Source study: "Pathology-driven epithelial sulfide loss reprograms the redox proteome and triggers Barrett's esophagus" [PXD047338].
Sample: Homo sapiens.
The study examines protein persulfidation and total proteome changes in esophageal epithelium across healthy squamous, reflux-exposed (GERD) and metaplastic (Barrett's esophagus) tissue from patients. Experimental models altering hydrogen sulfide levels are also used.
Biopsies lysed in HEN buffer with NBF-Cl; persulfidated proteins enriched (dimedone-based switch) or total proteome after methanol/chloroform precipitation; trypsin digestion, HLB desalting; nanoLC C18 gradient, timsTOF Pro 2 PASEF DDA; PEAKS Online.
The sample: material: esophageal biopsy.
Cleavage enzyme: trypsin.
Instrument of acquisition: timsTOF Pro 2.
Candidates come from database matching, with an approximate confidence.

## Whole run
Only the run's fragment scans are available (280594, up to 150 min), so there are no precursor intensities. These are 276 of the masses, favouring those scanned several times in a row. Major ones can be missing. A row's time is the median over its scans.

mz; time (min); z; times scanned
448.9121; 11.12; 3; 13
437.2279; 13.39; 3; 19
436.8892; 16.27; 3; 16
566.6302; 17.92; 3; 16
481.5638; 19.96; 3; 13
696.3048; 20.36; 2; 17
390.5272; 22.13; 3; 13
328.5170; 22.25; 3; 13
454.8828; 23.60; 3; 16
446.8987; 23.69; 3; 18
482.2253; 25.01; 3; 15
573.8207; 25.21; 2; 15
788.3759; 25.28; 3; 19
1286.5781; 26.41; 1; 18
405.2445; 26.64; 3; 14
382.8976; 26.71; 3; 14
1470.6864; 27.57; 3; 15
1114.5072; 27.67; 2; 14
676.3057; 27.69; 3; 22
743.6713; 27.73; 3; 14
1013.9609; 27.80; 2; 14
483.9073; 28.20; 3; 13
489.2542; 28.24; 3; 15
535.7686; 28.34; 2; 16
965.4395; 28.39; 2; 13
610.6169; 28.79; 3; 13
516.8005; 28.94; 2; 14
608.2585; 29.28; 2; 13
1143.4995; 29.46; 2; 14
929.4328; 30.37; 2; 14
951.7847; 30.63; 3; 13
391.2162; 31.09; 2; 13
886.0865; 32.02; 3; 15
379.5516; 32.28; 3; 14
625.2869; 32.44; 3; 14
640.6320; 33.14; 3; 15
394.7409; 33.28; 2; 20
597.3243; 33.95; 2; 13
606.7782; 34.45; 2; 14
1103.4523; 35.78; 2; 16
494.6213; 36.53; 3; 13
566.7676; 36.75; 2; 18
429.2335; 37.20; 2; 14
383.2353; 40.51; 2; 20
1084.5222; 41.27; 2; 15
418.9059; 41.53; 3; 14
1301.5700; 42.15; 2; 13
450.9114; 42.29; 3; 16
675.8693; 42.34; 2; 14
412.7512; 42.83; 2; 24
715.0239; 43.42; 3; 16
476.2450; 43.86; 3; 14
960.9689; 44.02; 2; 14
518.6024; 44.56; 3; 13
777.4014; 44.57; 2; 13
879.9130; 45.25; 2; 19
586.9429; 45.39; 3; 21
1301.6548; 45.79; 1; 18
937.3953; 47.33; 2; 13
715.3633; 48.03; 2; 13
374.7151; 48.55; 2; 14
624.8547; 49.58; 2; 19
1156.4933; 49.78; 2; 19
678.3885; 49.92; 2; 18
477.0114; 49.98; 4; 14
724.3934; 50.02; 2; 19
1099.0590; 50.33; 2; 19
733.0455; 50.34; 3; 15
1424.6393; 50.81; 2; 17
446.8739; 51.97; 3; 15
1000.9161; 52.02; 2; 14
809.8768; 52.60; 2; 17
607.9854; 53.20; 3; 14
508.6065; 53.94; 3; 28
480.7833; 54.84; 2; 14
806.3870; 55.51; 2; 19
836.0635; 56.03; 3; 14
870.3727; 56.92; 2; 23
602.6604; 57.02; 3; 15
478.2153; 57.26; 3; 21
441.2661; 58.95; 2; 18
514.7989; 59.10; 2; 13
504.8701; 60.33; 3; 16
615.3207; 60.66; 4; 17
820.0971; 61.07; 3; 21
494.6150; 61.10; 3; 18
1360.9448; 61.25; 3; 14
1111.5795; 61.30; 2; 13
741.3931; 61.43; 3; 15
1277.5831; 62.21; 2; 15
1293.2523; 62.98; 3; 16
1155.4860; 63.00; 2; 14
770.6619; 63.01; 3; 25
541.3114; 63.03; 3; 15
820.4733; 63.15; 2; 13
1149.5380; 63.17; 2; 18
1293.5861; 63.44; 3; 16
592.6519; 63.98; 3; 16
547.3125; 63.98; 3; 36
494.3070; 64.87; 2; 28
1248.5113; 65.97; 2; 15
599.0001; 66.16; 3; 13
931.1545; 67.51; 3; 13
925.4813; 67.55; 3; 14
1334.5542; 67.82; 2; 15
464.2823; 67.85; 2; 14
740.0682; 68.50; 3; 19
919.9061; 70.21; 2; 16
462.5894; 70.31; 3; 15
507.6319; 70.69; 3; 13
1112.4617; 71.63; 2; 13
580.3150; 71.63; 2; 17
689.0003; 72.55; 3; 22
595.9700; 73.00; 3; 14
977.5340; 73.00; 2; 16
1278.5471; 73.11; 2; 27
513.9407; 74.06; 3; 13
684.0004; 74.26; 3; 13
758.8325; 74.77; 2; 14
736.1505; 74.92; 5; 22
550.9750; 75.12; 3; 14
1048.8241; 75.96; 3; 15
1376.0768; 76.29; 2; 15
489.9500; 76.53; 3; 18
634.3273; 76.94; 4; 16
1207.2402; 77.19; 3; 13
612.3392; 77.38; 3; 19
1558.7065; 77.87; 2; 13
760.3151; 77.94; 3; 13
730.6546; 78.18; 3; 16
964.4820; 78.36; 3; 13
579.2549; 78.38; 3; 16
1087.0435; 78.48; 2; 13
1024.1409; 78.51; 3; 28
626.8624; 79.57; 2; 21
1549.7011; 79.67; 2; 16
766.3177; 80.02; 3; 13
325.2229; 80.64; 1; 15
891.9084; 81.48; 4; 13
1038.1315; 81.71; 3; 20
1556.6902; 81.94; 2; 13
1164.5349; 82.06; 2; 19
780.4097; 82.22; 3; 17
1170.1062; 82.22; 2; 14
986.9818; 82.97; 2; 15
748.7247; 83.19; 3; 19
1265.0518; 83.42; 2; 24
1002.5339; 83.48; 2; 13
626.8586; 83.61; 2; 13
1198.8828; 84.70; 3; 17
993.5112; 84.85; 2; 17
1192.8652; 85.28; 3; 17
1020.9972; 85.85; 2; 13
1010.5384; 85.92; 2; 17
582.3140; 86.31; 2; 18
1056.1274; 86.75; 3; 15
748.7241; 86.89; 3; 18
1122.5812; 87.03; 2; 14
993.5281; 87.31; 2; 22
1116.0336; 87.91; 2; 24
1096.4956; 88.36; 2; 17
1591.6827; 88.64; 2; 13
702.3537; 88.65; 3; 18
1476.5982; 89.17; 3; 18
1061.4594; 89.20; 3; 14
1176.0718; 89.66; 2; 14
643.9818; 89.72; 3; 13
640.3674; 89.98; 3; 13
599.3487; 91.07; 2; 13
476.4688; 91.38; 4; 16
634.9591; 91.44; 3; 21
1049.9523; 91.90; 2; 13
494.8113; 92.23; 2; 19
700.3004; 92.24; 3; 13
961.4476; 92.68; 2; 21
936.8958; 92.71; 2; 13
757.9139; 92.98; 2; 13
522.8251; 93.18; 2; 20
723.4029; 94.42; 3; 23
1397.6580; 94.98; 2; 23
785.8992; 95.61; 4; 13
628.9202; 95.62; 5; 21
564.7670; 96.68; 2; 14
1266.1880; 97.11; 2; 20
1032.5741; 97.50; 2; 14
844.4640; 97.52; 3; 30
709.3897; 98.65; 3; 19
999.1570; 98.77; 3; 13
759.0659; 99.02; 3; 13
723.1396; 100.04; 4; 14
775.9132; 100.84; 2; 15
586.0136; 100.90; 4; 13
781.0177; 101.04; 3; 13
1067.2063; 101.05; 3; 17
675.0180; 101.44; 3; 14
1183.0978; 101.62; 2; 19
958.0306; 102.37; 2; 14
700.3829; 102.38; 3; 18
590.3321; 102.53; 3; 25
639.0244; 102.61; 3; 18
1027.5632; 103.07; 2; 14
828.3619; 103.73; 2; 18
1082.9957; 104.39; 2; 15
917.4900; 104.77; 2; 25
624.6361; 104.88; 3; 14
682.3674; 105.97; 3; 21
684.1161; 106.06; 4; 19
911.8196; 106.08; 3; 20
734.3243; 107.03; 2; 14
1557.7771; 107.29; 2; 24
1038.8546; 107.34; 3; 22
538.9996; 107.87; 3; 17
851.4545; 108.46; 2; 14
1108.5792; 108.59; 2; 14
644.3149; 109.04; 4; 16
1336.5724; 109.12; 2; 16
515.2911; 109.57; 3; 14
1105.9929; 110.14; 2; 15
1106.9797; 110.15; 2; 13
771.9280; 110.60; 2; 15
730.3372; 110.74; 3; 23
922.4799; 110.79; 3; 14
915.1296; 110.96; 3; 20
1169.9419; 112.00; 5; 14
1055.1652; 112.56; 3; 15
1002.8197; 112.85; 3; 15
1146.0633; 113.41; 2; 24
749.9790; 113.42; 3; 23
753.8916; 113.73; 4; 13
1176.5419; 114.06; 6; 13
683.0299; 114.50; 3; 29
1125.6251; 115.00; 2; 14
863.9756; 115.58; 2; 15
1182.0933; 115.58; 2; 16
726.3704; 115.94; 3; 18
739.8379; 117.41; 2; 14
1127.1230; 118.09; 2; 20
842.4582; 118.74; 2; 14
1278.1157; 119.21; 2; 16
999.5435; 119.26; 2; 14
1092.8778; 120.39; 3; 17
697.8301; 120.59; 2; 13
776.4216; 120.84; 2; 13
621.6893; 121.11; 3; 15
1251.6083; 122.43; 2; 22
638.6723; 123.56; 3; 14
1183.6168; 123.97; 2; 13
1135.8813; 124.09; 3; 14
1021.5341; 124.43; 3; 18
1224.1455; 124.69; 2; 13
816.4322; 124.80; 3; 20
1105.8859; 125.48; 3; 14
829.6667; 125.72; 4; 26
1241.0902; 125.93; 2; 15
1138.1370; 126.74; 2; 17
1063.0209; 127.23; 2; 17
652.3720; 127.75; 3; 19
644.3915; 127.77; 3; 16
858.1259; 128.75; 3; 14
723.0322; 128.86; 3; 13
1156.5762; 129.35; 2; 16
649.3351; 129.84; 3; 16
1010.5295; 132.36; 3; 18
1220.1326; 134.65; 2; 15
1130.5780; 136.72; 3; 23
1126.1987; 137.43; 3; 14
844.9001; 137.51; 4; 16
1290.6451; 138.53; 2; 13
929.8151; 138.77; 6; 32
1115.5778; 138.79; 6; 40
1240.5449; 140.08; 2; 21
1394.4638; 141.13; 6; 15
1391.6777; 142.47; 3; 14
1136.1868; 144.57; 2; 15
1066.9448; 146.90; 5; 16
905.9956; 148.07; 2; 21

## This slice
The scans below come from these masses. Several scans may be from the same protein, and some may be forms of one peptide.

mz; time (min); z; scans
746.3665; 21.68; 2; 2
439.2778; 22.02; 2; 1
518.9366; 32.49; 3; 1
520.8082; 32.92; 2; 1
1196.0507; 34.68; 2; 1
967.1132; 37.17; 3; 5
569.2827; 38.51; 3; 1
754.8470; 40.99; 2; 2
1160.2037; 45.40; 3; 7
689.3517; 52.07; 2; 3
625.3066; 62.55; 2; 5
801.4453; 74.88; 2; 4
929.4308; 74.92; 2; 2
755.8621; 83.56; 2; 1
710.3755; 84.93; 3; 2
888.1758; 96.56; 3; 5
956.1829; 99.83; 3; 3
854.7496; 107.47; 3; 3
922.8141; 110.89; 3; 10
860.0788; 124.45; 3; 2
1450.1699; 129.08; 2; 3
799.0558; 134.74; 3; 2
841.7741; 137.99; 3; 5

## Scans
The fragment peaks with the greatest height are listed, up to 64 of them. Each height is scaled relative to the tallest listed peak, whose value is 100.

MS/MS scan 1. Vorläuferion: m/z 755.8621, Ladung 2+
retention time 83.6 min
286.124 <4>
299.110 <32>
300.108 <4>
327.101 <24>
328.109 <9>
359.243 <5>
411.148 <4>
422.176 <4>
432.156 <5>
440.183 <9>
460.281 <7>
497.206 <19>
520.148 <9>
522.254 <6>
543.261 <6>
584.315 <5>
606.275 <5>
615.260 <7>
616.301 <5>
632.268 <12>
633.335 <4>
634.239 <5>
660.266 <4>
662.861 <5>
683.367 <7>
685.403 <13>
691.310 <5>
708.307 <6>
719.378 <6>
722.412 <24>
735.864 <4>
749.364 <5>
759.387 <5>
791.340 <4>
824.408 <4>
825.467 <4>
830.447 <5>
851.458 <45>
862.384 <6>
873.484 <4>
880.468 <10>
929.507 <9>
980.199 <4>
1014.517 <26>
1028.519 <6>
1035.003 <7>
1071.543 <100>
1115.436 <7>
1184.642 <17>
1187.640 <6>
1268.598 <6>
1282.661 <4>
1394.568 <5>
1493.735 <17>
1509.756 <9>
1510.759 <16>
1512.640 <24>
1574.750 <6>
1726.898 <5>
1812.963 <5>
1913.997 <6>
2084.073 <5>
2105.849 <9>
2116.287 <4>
Putative peptide: M[+31.9898]YLGYEYVTAIR, 0.90
Peak assignments: 359.243 -> y3 | 460.281 -> y4 | 722.412 -> y6 | 851.458 -> y7 | 1014.517 -> y8 | 1071.543 -> y9 | 1184.642 -> y10 | 327.101 -> b2 | 440.183 -> b3 | 497.206 -> b4 | 660.266 -> b5 | 584.315 -> y10-NH3²⁺ | 422.176 -> b3-H2O | 299.110 -> a2 | 632.268 -> a5

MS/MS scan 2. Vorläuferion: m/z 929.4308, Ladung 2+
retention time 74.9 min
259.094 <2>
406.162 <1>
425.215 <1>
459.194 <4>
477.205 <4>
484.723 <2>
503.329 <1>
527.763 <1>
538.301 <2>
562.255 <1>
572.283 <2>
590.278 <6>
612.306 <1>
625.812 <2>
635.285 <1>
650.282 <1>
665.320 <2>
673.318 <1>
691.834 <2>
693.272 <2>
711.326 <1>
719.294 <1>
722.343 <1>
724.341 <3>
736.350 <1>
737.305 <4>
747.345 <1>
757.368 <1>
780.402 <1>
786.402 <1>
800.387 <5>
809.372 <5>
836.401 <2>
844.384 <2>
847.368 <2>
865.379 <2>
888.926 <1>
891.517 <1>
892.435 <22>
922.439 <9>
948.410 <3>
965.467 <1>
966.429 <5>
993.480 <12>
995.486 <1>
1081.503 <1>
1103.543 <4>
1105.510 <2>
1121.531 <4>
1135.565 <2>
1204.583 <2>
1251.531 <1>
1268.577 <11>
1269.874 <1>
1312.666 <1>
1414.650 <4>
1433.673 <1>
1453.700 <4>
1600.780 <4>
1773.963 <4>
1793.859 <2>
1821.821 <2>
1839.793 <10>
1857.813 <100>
Putative peptide: EEFAIM[+15.9949]QTPAGELYDK, 0.99
Peak assignments: 724.341 -> y6 | 892.435 -> y8 | 993.480 -> y9 | 1121.531 -> y10 | 1268.577 -> y11 | 800.387 -> y14²⁺ | 259.094 -> b2 | 406.162 -> b3 | 477.205 -> b4 | 590.278 -> b5 | 737.305 -> b6 | 865.379 -> b7 | 966.429 -> b8 | 1433.673 -> b13 | 1103.543 -> y10-H2O | 1204.583 -> y11-CH4SO | 459.194 -> b4-H2O | 673.318 -> b6-CH4SO | 719.294 -> b6-H2O | 847.368 -> b7-H2O | 948.410 -> b8-H2O

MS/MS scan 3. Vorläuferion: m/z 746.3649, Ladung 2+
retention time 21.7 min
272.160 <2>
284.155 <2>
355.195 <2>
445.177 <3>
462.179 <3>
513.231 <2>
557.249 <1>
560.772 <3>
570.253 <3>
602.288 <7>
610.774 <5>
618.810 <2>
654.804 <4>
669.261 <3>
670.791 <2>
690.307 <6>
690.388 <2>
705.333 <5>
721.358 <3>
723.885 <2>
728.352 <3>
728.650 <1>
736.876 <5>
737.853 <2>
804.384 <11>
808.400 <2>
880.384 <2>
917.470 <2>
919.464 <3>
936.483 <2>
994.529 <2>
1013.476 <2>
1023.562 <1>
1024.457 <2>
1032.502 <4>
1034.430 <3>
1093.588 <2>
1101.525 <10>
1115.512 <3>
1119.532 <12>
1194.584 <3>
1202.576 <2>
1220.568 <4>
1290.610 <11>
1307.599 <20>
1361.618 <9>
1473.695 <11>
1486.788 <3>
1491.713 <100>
Putative peptide: LASTSDIEEKENR, 0.99
Peak assignments: 804.384 -> y6 | 917.470 -> y7 | 1032.502 -> y8 | 1119.532 -> y9 | 1220.568 -> y10 | 1307.599 -> y11 | 272.160 -> b3 | 602.288 -> b11²⁺ | 1101.525 -> y9-H2O | 1202.576 -> y10-H2O | 1361.618 -> y12-NH3 | 355.195 -> b4-H2O | 557.249 -> b6-H2O | 737.853 -> prec-NH3²⁺

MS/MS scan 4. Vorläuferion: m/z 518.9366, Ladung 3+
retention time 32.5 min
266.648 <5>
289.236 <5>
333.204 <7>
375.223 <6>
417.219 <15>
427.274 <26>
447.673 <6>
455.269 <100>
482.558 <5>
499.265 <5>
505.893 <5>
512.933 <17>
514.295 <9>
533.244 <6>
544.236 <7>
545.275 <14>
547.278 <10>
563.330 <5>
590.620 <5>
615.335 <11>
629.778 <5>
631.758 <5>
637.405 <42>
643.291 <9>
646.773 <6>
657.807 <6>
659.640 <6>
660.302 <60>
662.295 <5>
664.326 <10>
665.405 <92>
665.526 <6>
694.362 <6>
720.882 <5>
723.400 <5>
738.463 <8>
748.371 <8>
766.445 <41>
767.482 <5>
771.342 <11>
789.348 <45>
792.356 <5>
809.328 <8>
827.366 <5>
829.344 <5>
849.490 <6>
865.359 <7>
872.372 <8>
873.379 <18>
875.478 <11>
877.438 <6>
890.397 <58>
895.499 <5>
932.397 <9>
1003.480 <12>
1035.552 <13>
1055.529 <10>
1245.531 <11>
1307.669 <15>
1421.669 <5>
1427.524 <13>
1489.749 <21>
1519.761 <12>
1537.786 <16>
Putative peptide: RGLGAPLTEDQQNR, 0.99
Peak assignments: 417.219 -> y3 | 545.275 -> y4 | 660.302 -> y5 | 789.348 -> y6 | 890.397 -> y7 | 1003.480 -> y8 | 455.269 -> b5 | 665.405 -> b7 | 333.204 -> b7²⁺ | 766.445 -> b8 | 895.499 -> b9 | 643.291 -> y5-NH3 | 771.342 -> y6-H2O | 872.372 -> y7-H2O | 873.379 -> y7-NH3 | 375.223 -> b8-NH3²⁺ | 427.274 -> a5 | 738.463 -> a8 | 512.933 -> prec-H2O³⁺

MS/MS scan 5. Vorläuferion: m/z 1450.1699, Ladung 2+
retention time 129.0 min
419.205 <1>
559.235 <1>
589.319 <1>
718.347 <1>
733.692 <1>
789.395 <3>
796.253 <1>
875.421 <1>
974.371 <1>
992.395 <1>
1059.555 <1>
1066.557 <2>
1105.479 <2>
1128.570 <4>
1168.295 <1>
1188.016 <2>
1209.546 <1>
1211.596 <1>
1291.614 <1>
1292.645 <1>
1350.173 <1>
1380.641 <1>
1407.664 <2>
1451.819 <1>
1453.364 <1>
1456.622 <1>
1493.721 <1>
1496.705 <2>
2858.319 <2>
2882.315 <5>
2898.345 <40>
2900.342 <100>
Putative peptide: DSEM[+15.9949]GQQSLLFQIDYPEIAEGIM[+15.9949]PR, 0.90
Peak assignments: 419.205 -> y3 | 589.319 -> y5 | 718.347 -> y6 | 789.395 -> y7 | 1128.570 -> y10 | 1291.614 -> y11 | 992.395 -> b9 | 1105.479 -> b10 | 1493.721 -> b13 | 974.371 -> b9-H2O

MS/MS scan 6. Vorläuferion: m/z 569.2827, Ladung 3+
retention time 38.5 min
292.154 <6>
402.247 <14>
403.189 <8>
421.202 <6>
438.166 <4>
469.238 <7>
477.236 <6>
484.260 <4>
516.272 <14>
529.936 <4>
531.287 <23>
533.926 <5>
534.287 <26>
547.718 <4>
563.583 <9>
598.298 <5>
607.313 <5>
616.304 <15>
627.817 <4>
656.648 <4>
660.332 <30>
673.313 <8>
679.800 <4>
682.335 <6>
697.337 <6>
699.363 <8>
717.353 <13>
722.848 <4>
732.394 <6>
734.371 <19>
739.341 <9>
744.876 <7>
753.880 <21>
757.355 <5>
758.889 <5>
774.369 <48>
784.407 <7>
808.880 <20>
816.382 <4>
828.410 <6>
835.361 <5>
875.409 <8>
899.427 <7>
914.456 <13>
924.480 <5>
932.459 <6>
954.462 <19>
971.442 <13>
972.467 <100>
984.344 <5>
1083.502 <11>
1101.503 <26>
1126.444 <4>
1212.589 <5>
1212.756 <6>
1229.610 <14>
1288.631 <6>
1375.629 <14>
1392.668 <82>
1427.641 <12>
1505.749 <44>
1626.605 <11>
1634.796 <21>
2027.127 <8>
Putative peptide: AELYKEPTNEELNR, 0.99
Peak assignments: 402.247 -> y3 | 531.287 -> y4 | 660.332 -> y5 | 774.369 -> y6 | 875.409 -> y7 | 972.467 -> y8 | 1101.503 -> y9 | 1229.610 -> y10 | 1392.668 -> y11 | 1505.749 -> y12 | 1634.796 -> y13 | 477.236 -> b4 | 734.371 -> b6 | 932.459 -> b8 | 757.355 -> y6-NH3 | 954.462 -> y8-H2O | 1083.502 -> y9-H2O | 1212.589 -> y10-NH3 | 1375.629 -> y11-NH3 | 744.876 -> y12-NH3²⁺ | 717.353 -> b6-NH3 | 914.456 -> b8-H2O | 534.287 -> internal ELYK

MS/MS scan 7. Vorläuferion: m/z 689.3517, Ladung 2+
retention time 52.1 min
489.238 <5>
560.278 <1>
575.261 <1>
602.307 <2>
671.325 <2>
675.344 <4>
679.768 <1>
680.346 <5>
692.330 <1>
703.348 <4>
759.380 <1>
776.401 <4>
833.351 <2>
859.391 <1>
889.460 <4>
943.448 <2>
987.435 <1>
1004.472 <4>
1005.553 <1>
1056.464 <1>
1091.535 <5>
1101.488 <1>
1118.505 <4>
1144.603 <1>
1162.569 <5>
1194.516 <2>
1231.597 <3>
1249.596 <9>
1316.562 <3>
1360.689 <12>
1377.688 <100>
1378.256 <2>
Putative peptide: KSASDLTWDNLK, 0.99
Peak assignments: 675.344 -> y5 | 776.401 -> y6 | 889.460 -> y7 | 1091.535 -> y9 | 1162.569 -> y10 | 1249.596 -> y11 | 489.238 -> b5 | 602.307 -> b6 | 1004.472 -> b9 | 1118.505 -> b10 | 1231.597 -> b11 | 759.380 -> y6-NH3 | 987.435 -> b9-NH3 | 1101.488 -> b10-NH3 | 680.346 -> prec-H2O²⁺ | 1377.688 -> prec

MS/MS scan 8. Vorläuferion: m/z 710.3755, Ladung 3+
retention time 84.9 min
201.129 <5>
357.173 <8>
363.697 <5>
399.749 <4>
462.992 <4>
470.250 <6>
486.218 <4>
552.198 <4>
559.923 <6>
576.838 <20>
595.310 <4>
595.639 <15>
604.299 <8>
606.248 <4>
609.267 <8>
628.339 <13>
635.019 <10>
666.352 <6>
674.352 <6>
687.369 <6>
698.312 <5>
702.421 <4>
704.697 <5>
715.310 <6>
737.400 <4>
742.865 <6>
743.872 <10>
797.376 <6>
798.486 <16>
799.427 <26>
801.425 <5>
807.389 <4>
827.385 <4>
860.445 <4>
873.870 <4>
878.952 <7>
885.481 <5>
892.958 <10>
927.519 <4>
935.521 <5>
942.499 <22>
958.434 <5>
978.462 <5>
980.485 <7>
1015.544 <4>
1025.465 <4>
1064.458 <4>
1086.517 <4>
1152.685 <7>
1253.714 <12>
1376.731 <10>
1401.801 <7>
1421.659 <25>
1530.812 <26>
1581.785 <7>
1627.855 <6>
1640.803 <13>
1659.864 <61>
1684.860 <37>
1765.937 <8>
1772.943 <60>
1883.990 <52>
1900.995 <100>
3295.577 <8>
Putative peptide: DIQLENYTPKEPLTLQAR, 0.99
Peak assignments: 798.486 -> y7 | 399.749 -> y7²⁺ | 927.519 -> y8 | 1152.685 -> y10 | 576.838 -> y10²⁺ | 1253.714 -> y11 | 1530.812 -> y13 | 1659.864 -> y14 | 1772.943 -> y15 | 1900.995 -> y16 | 357.173 -> b3 | 1883.990 -> b16 | 942.499 -> b16²⁺ | 704.697 -> prec-NH3³⁺

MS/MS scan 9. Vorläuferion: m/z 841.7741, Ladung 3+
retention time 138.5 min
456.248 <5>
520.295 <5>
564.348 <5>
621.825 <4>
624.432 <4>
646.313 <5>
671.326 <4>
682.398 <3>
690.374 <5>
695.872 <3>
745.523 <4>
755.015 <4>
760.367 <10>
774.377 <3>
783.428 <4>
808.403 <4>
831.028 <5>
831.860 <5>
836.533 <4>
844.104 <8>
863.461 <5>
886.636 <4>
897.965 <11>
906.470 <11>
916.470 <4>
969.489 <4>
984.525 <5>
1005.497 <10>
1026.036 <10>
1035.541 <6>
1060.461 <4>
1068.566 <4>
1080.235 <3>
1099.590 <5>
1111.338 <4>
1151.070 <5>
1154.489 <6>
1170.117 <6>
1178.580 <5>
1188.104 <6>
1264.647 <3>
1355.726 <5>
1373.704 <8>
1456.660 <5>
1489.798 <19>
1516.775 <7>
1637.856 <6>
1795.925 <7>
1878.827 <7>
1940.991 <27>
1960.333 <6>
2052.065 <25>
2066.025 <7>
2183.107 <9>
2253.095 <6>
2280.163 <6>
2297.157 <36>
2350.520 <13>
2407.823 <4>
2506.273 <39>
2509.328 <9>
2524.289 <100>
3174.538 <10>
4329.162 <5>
Putative peptide: unassigned

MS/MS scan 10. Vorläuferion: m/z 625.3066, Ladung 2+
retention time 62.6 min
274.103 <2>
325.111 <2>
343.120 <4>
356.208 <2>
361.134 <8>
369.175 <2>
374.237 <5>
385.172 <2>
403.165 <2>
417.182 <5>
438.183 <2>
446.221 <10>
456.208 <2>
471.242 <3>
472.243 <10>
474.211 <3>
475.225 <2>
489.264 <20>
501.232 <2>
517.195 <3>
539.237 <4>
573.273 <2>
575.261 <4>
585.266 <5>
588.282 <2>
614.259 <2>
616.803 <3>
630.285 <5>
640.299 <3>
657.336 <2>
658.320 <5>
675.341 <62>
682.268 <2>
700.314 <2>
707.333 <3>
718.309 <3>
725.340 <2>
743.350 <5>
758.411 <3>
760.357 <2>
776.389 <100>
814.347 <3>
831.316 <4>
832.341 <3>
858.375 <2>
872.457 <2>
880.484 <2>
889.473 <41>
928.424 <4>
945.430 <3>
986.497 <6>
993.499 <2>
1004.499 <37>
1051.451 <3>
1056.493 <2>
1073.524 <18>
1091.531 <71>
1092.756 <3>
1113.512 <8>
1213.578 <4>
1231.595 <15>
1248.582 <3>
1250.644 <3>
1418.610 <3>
Compared with scan 7, the neutral mass is about 128.09 Da lighter. Shared peaks include that scan's y5, y6, y7 and y9.
Putative peptide: SASDLTWDNLK, 0.99
Peak assignments: 374.237 -> y3 | 489.264 -> y4 | 675.341 -> y5 | 776.389 -> y6 | 889.473 -> y7 | 1004.499 -> y8 | 1091.531 -> y9 | 361.134 -> b4 | 575.261 -> b6 | 657.336 -> y5-H2O | 658.320 -> y5-NH3 | 986.497 -> y8-H2O | 1073.524 -> y9-H2O | 573.273 -> y10-NH3²⁺ | 343.120 -> b4-H2O | 456.208 -> b5-H2O | 274.103 -> internal ASD

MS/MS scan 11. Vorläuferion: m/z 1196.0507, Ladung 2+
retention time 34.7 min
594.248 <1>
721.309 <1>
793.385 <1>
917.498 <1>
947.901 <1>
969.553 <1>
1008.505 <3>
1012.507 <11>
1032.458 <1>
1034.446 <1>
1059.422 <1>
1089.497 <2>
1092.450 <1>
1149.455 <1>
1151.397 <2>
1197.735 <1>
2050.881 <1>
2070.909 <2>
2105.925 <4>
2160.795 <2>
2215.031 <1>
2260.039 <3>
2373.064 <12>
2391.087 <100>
Putative peptide: NVALVSGDTENAKGQGEQGSTGGTN, 0.60; anything else, 0.40
Peak assignments: 721.309 -> y8 | 1092.450 -> y12 | 947.901 -> y20²⁺ | 1089.497 -> y23²⁺ | 2260.039 -> y24-NH3 | 2391.087 -> prec

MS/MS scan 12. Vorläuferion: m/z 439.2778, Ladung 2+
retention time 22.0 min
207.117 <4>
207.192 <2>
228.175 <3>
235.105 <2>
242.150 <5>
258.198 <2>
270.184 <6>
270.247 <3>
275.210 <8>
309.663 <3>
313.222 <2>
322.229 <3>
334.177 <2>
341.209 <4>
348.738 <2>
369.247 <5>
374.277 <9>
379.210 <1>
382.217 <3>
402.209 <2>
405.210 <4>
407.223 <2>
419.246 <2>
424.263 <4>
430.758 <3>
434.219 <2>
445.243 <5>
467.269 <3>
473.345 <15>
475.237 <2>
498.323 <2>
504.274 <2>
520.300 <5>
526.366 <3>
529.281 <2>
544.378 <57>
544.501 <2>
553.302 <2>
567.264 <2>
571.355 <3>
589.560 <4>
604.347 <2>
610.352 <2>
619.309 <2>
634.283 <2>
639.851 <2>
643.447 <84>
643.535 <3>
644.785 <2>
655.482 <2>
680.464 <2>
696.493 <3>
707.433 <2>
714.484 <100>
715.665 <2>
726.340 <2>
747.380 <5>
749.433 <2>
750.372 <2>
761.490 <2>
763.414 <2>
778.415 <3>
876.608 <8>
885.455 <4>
Putative peptide: YAVAVVKK, 0.99
Peak assignments: 275.210 -> y2 | 374.277 -> y3 | 473.345 -> y4 | 544.378 -> y5 | 643.447 -> y6 | 322.229 -> y6²⁺ | 714.484 -> y7 | 235.105 -> b2 | 334.177 -> b3 | 405.210 -> b4 | 504.274 -> b5 | 430.758 -> prec-NH3²⁺ | 242.150 -> internal AVA | 369.247 -> internal VAVV

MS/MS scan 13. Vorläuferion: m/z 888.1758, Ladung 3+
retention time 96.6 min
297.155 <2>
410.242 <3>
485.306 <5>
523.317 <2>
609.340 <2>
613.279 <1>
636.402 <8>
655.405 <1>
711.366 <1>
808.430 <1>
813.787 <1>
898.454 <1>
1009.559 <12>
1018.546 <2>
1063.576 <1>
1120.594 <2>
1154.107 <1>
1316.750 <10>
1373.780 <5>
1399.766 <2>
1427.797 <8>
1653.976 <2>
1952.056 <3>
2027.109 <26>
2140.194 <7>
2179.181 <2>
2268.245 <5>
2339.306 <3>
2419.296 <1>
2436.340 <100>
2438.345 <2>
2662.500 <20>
Putative peptide: LLPAQLPAEKEVGPPLPQEAVPLQK, 0.90
Peak assignments: 485.306 -> y4 | 655.405 -> y6 | 1009.559 -> y9 | 1316.750 -> y12 | 1373.780 -> y13 | 2027.109 -> y19 | 2140.194 -> y20 | 2268.245 -> y21 | 2339.306 -> y22 | 2436.340 -> y23 | 523.317 -> b5 | 636.402 -> b6 | 1653.976 -> b16 | 2419.296 -> y23-NH3 | 2662.500 -> prec | 297.155 -> internal PAQ

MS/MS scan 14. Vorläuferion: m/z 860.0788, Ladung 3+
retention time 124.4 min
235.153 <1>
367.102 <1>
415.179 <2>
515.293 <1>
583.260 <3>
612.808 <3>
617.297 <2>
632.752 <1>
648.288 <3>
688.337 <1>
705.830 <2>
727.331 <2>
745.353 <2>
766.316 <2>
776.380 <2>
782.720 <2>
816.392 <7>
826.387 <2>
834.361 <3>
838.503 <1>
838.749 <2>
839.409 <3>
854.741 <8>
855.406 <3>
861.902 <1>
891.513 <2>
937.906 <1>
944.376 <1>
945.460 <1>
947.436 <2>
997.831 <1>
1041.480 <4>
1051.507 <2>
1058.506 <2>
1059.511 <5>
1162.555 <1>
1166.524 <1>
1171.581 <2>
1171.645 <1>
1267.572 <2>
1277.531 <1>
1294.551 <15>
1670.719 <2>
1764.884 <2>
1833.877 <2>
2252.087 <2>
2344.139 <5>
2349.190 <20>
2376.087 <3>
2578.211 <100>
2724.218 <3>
Putative peptide: SM[+15.9949]GGKEDLIW[+31.9898]ELLNQAQEHFGK, 0.90
Peak assignments: 617.297 -> y5 | 745.353 -> y6 | 816.392 -> y7 | 1058.506 -> y9 | 1171.581 -> y10 | 1051.507 -> y17²⁺ | 2344.139 -> y20 | 834.361 -> b8 | 947.436 -> b9 | 583.260 -> b10²⁺ | 1294.551 -> b11 | 1833.877 -> b16 | 1041.480 -> y9-NH3 | 1277.531 -> b11-NH3 | 2578.211 -> prec

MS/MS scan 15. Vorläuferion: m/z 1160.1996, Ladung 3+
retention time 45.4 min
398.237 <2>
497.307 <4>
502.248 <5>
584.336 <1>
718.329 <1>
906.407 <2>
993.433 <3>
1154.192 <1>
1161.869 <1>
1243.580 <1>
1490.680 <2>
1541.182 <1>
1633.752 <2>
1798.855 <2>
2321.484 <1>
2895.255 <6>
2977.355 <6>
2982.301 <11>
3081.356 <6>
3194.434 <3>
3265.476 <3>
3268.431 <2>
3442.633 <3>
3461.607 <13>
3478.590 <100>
Putative peptide: NVALVSGDTENAKGQGEQGSTGGTNISSTSEPKEE, 0.90
Peak assignments: 502.248 -> y4 | 718.329 -> y6 | 906.407 -> y8 | 993.433 -> y9 | 2895.255 -> y29 | 2982.301 -> y30 | 3081.356 -> y31 | 1541.182 -> y31²⁺ | 3194.434 -> y32 | 3265.476 -> y33 | 398.237 -> b4 | 497.307 -> b5 | 584.336 -> b6 | 1798.855 -> b18 | 1243.580 -> b26²⁺ | 2977.355 -> b31 | 1154.192 -> prec-H2O³⁺ | 3478.590 -> prec

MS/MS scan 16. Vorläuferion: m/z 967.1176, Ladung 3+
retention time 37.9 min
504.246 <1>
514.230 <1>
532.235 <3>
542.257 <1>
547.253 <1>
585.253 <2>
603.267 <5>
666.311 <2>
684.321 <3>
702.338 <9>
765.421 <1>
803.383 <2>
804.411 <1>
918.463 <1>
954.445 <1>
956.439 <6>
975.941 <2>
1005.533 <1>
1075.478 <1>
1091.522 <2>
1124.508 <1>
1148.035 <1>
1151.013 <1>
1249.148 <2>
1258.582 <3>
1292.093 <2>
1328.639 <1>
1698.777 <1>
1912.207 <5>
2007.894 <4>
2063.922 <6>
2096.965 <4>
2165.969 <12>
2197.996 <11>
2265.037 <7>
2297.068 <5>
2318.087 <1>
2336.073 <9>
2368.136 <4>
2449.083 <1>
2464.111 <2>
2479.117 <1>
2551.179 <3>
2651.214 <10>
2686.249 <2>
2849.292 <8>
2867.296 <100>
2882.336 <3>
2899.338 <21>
Putative peptide: unassigned

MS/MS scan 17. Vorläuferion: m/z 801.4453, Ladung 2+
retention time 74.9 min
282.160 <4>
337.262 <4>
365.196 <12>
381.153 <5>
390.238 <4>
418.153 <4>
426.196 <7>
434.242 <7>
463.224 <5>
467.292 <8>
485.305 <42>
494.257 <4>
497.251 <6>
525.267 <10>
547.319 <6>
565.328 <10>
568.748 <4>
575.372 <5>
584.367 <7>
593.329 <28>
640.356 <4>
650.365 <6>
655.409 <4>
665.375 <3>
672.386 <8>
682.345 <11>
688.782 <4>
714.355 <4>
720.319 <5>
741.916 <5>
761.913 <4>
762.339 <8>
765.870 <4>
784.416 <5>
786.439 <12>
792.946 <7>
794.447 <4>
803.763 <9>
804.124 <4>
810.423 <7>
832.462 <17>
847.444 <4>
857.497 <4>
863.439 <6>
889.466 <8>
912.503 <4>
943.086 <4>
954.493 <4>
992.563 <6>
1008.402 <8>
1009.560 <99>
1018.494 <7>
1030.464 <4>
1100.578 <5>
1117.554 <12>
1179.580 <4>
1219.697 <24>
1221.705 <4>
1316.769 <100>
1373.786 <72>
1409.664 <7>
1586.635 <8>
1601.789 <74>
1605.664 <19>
Compared with scan 13, the neutral mass is about 1060.63 Da lighter. The peaks in common include that scan's y4, y6, y9, y12 and y13.
Putative peptide: EVGPPLPQEAVPLQK, 0.99
Peak assignments: 485.305 -> y4 | 584.367 -> y5 | 655.409 -> y6 | 912.503 -> y8 | 1009.560 -> y9 | 1219.697 -> y11 | 1316.769 -> y12 | 1373.786 -> y13 | 593.329 -> b6 | 1018.494 -> b10 | 467.292 -> y4-H2O | 650.365 -> y12-NH3²⁺ | 1100.578 -> b11-NH3 | 565.328 -> a6 | 792.946 -> prec-NH3²⁺ | 426.196 -> internal PQEA | 525.267 -> internal PQEAV

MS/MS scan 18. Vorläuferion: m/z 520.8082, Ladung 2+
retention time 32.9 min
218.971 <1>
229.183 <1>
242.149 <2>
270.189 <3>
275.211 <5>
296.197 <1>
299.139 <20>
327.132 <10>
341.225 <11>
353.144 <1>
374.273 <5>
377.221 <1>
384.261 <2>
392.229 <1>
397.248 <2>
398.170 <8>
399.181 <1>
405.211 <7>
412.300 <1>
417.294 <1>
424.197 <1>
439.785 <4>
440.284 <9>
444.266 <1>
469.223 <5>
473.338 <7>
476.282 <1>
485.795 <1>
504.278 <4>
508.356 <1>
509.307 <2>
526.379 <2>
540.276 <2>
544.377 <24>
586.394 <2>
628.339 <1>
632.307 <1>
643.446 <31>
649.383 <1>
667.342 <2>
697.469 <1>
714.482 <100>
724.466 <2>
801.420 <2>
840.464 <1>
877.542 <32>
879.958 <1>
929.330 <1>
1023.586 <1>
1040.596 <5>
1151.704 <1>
Against scan 12, this peptide measures about 163.06 Da heavier. Recurring here: that scan's y3, y4, y5, y6 and y7. Moved by the same mass: that scan's b2 to 398.170 (b3 here), b5 to 667.342 (b6 here).
Putative peptide: YYAVAVVKK, 0.99
Peak assignments: 374.273 -> y3 | 473.338 -> y4 | 544.377 -> y5 | 643.446 -> y6 | 714.482 -> y7 | 877.542 -> y8 | 327.132 -> b2 | 398.170 -> b3 | 667.342 -> b6 | 299.139 -> a2 | 242.149 -> internal AVA | 405.211 -> internal YAVA

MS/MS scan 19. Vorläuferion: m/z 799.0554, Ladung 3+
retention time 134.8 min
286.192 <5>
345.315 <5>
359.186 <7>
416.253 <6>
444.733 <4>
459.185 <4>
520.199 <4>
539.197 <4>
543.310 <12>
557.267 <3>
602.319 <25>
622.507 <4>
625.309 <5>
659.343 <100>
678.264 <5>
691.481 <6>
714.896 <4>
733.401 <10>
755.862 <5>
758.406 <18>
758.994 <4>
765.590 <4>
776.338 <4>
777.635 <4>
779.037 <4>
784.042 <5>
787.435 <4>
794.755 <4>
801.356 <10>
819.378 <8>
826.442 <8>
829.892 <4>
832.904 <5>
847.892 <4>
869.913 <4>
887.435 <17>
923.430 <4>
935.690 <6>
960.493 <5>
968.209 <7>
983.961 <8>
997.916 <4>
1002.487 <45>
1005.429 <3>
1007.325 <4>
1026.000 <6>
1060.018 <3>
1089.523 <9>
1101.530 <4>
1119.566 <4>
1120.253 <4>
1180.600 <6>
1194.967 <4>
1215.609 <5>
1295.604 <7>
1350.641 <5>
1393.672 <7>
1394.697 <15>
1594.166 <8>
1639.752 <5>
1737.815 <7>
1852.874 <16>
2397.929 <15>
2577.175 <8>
Putative peptide: DGNDHSLWRVNVGDPKSQWGK, 0.50; anything else, 0.50
Peak assignments: 733.401 -> y6 | 1002.487 -> y9 | 1215.609 -> y11 | 1393.672 -> b12 | 887.435 -> b16-NH3²⁺

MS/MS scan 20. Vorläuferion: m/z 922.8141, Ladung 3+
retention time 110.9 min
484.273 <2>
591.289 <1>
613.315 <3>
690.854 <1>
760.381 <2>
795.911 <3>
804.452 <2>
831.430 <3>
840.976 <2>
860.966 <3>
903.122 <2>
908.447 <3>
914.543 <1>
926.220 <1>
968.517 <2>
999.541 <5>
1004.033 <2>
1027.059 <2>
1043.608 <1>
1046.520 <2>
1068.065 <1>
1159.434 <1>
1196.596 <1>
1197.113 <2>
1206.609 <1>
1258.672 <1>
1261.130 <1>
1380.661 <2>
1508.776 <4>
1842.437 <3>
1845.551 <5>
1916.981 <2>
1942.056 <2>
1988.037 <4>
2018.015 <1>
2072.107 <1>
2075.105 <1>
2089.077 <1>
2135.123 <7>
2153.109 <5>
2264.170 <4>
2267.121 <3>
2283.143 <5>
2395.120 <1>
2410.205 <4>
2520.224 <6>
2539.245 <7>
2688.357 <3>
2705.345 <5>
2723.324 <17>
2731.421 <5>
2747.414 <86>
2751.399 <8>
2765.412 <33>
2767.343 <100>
Putative peptide: QEILQEFTLHDHVREEAQKFLR, 0.50; anything else, 0.50
Peak assignments: 2283.143 -> y18 | 484.273 -> b4 | 795.911 -> b13²⁺ | 1258.672 -> y10-NH3

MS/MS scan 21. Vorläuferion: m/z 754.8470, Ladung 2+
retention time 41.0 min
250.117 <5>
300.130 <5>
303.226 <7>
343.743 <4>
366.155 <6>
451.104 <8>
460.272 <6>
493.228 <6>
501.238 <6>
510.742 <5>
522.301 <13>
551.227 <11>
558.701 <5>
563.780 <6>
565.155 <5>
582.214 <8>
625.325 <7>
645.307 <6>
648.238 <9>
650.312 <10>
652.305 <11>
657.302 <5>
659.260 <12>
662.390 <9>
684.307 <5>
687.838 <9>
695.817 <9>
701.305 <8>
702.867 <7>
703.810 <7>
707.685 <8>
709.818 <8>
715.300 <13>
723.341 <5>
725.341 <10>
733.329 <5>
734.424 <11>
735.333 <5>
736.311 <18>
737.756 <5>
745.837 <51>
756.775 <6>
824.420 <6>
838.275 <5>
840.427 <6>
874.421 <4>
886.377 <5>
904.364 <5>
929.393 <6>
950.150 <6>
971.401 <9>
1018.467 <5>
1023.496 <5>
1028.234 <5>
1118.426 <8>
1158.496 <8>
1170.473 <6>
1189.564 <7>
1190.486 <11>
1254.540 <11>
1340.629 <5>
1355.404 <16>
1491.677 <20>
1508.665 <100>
Putative peptide: QQSGSELEELM[+15.9949]NK, 0.60; anything else, 0.40
Peak assignments: 650.312 -> y5 | 874.421 -> y7-H2O | 971.401 -> b9-NH3 | 745.837 -> prec-H2O²⁺

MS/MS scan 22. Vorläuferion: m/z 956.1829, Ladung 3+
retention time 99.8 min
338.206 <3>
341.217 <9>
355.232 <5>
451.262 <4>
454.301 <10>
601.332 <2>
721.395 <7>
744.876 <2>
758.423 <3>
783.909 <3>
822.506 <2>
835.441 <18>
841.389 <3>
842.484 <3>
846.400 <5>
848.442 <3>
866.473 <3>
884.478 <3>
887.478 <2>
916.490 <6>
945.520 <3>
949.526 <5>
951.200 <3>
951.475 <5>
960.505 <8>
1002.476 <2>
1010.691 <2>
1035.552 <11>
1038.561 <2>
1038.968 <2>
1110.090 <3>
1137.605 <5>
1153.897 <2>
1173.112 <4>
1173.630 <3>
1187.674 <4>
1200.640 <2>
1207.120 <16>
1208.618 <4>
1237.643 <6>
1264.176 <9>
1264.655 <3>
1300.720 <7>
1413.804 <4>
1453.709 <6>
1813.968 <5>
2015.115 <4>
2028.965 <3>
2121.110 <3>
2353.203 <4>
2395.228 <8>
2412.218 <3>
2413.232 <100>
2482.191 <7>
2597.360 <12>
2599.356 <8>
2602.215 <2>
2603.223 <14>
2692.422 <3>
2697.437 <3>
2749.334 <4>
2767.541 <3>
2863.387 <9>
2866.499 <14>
Putative peptide: VAVAIPNRPPDAVLTDTTSLNQAALYR, 0.99
Peak assignments: 451.262 -> y3 | 721.395 -> y6 | 835.441 -> y7 | 1035.552 -> y9 | 1237.643 -> y11 | 1453.709 -> y13 | 783.909 -> y14²⁺ | 2413.232 -> y22 | 1207.120 -> y22²⁺ | 2597.360 -> y24 | 341.217 -> b4 | 454.301 -> b5 | 601.332 -> b12²⁺ | 1300.720 -> b13 | 1413.804 -> b14 | 916.490 -> b18²⁺ | 1137.605 -> b22²⁺ | 1173.112 -> b23²⁺ | 1208.618 -> b24²⁺ | 2692.422 -> b26 | 2395.228 -> y22-H2O | 1813.968 -> b18-H2O | 355.232 -> internal AVAI

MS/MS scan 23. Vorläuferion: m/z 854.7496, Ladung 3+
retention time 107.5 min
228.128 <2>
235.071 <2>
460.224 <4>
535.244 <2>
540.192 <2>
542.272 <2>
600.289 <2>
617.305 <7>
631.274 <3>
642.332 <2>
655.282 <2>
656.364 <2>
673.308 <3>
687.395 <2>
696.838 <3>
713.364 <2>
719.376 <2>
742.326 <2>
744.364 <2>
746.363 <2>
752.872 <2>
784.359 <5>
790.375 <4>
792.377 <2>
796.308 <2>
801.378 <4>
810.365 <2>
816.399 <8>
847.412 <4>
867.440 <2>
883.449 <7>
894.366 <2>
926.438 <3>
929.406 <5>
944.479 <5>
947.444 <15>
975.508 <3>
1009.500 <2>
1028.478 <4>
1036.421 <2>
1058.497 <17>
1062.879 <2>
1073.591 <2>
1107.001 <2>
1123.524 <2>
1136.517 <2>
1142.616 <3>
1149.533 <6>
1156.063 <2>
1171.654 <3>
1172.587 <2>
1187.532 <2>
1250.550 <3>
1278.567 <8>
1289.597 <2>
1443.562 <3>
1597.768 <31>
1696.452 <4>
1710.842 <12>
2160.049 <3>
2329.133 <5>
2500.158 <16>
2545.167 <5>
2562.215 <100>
Putative peptide: SM[+15.9949]GGKEDLIW[+15.9949]ELLNQAQEHFGK, 0.40; anything else, 0.60
Peak assignments: 617.305 -> y5 | 816.399 -> y7 | 1058.497 -> y9 | 235.071 -> b2 | 947.444 -> b9 | 1149.533 -> b10 | 1278.567 -> b11 | 752.872 -> b13²⁺ | 926.438 -> y8-H2O | 1597.768 -> y13-H2O | 1710.842 -> y14-H2O | 1156.063 -> y20-NH3²⁺ | 883.449 -> b9-CH4SO | 631.274 -> b11-NH3²⁺ | 744.364 -> b13-NH3²⁺ | 801.378 -> b14-NH3²⁺ | 2562.215 -> prec

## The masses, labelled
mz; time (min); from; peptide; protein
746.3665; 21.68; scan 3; LASTSDIEEKENR; PPP1R12A
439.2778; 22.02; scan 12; YAVAVVKK; TF (or a close relative)
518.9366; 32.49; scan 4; RGLGAPLTEDQQNR; TRIOBP
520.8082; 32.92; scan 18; YYAVAVVKK; TF (or a close relative)
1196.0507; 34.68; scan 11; NVALVSGDTENAKGQGEQGSTGGTN (uncertain); ECM1, if the peptide is right
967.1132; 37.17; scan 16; unknown; -
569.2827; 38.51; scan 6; AELYKEPTNEELNR; NOL6
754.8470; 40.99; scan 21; QQSGSELEELM[+15.9949]NK (uncertain); EPS8L2, if the peptide is right
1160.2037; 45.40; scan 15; NVALVSGDTENAKGQGEQGSTGGTNISSTSEPKEE; ECM1
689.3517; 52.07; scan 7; KSASDLTWDNLK; TF
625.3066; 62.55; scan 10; SASDLTWDNLK; TF
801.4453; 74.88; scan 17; EVGPPLPQEAVPLQK; ECM1
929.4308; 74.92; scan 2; EEFAIM[+15.9949]QTPAGELYDK; GCN1
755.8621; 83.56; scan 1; M[+31.9898]YLGYEYVTAIR; TF
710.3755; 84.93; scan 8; DIQLENYTPKEPLTLQAR; ULBP2 (or a close relative)
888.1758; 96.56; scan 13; LLPAQLPAEKEVGPPLPQEAVPLQK; ECM1
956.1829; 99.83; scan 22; VAVAIPNRPPDAVLTDTTSLNQAALYR; HSD17B4
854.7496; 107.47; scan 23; SM[+15.9949]GGKEDLIW[+15.9949]ELLNQAQEHFGK (only a guess); TF, if the peptide is right
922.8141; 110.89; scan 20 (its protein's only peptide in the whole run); QEILQEFTLHDHVREEAQKFLR (only a guess); FUT2, if the peptide is right (rests on one peptide)
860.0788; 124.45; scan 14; SM[+15.9949]GGKEDLIW[+31.9898]ELLNQAQEHFGK; TF
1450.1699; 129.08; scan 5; DSEM[+15.9949]GQQSLLFQIDYPEIAEGIM[+15.9949]PR; SF3A2
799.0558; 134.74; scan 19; DGNDHSLWRVNVGDPKSQWGK (only a guess); C2, if the peptide is right
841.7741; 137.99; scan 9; unknown; -

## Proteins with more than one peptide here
- Scans 1, 7, 10, 12, 14 and 18: 6 peptides of Serotransferrin (TF, P02787). These scans cover residues 114-122, 274-295, 332-343 and 453-464 of its 698 residues. 2 of the peptides could also come from a close relative. Scan 23 may belong here too.
- Scans 13, 15 and 17: 3 peptides of Extracellular matrix protein 1 (ECM1, Q16610). These scans cover residues 91-115 and 506-540 of its 540 residues. Scan 11 may belong here too.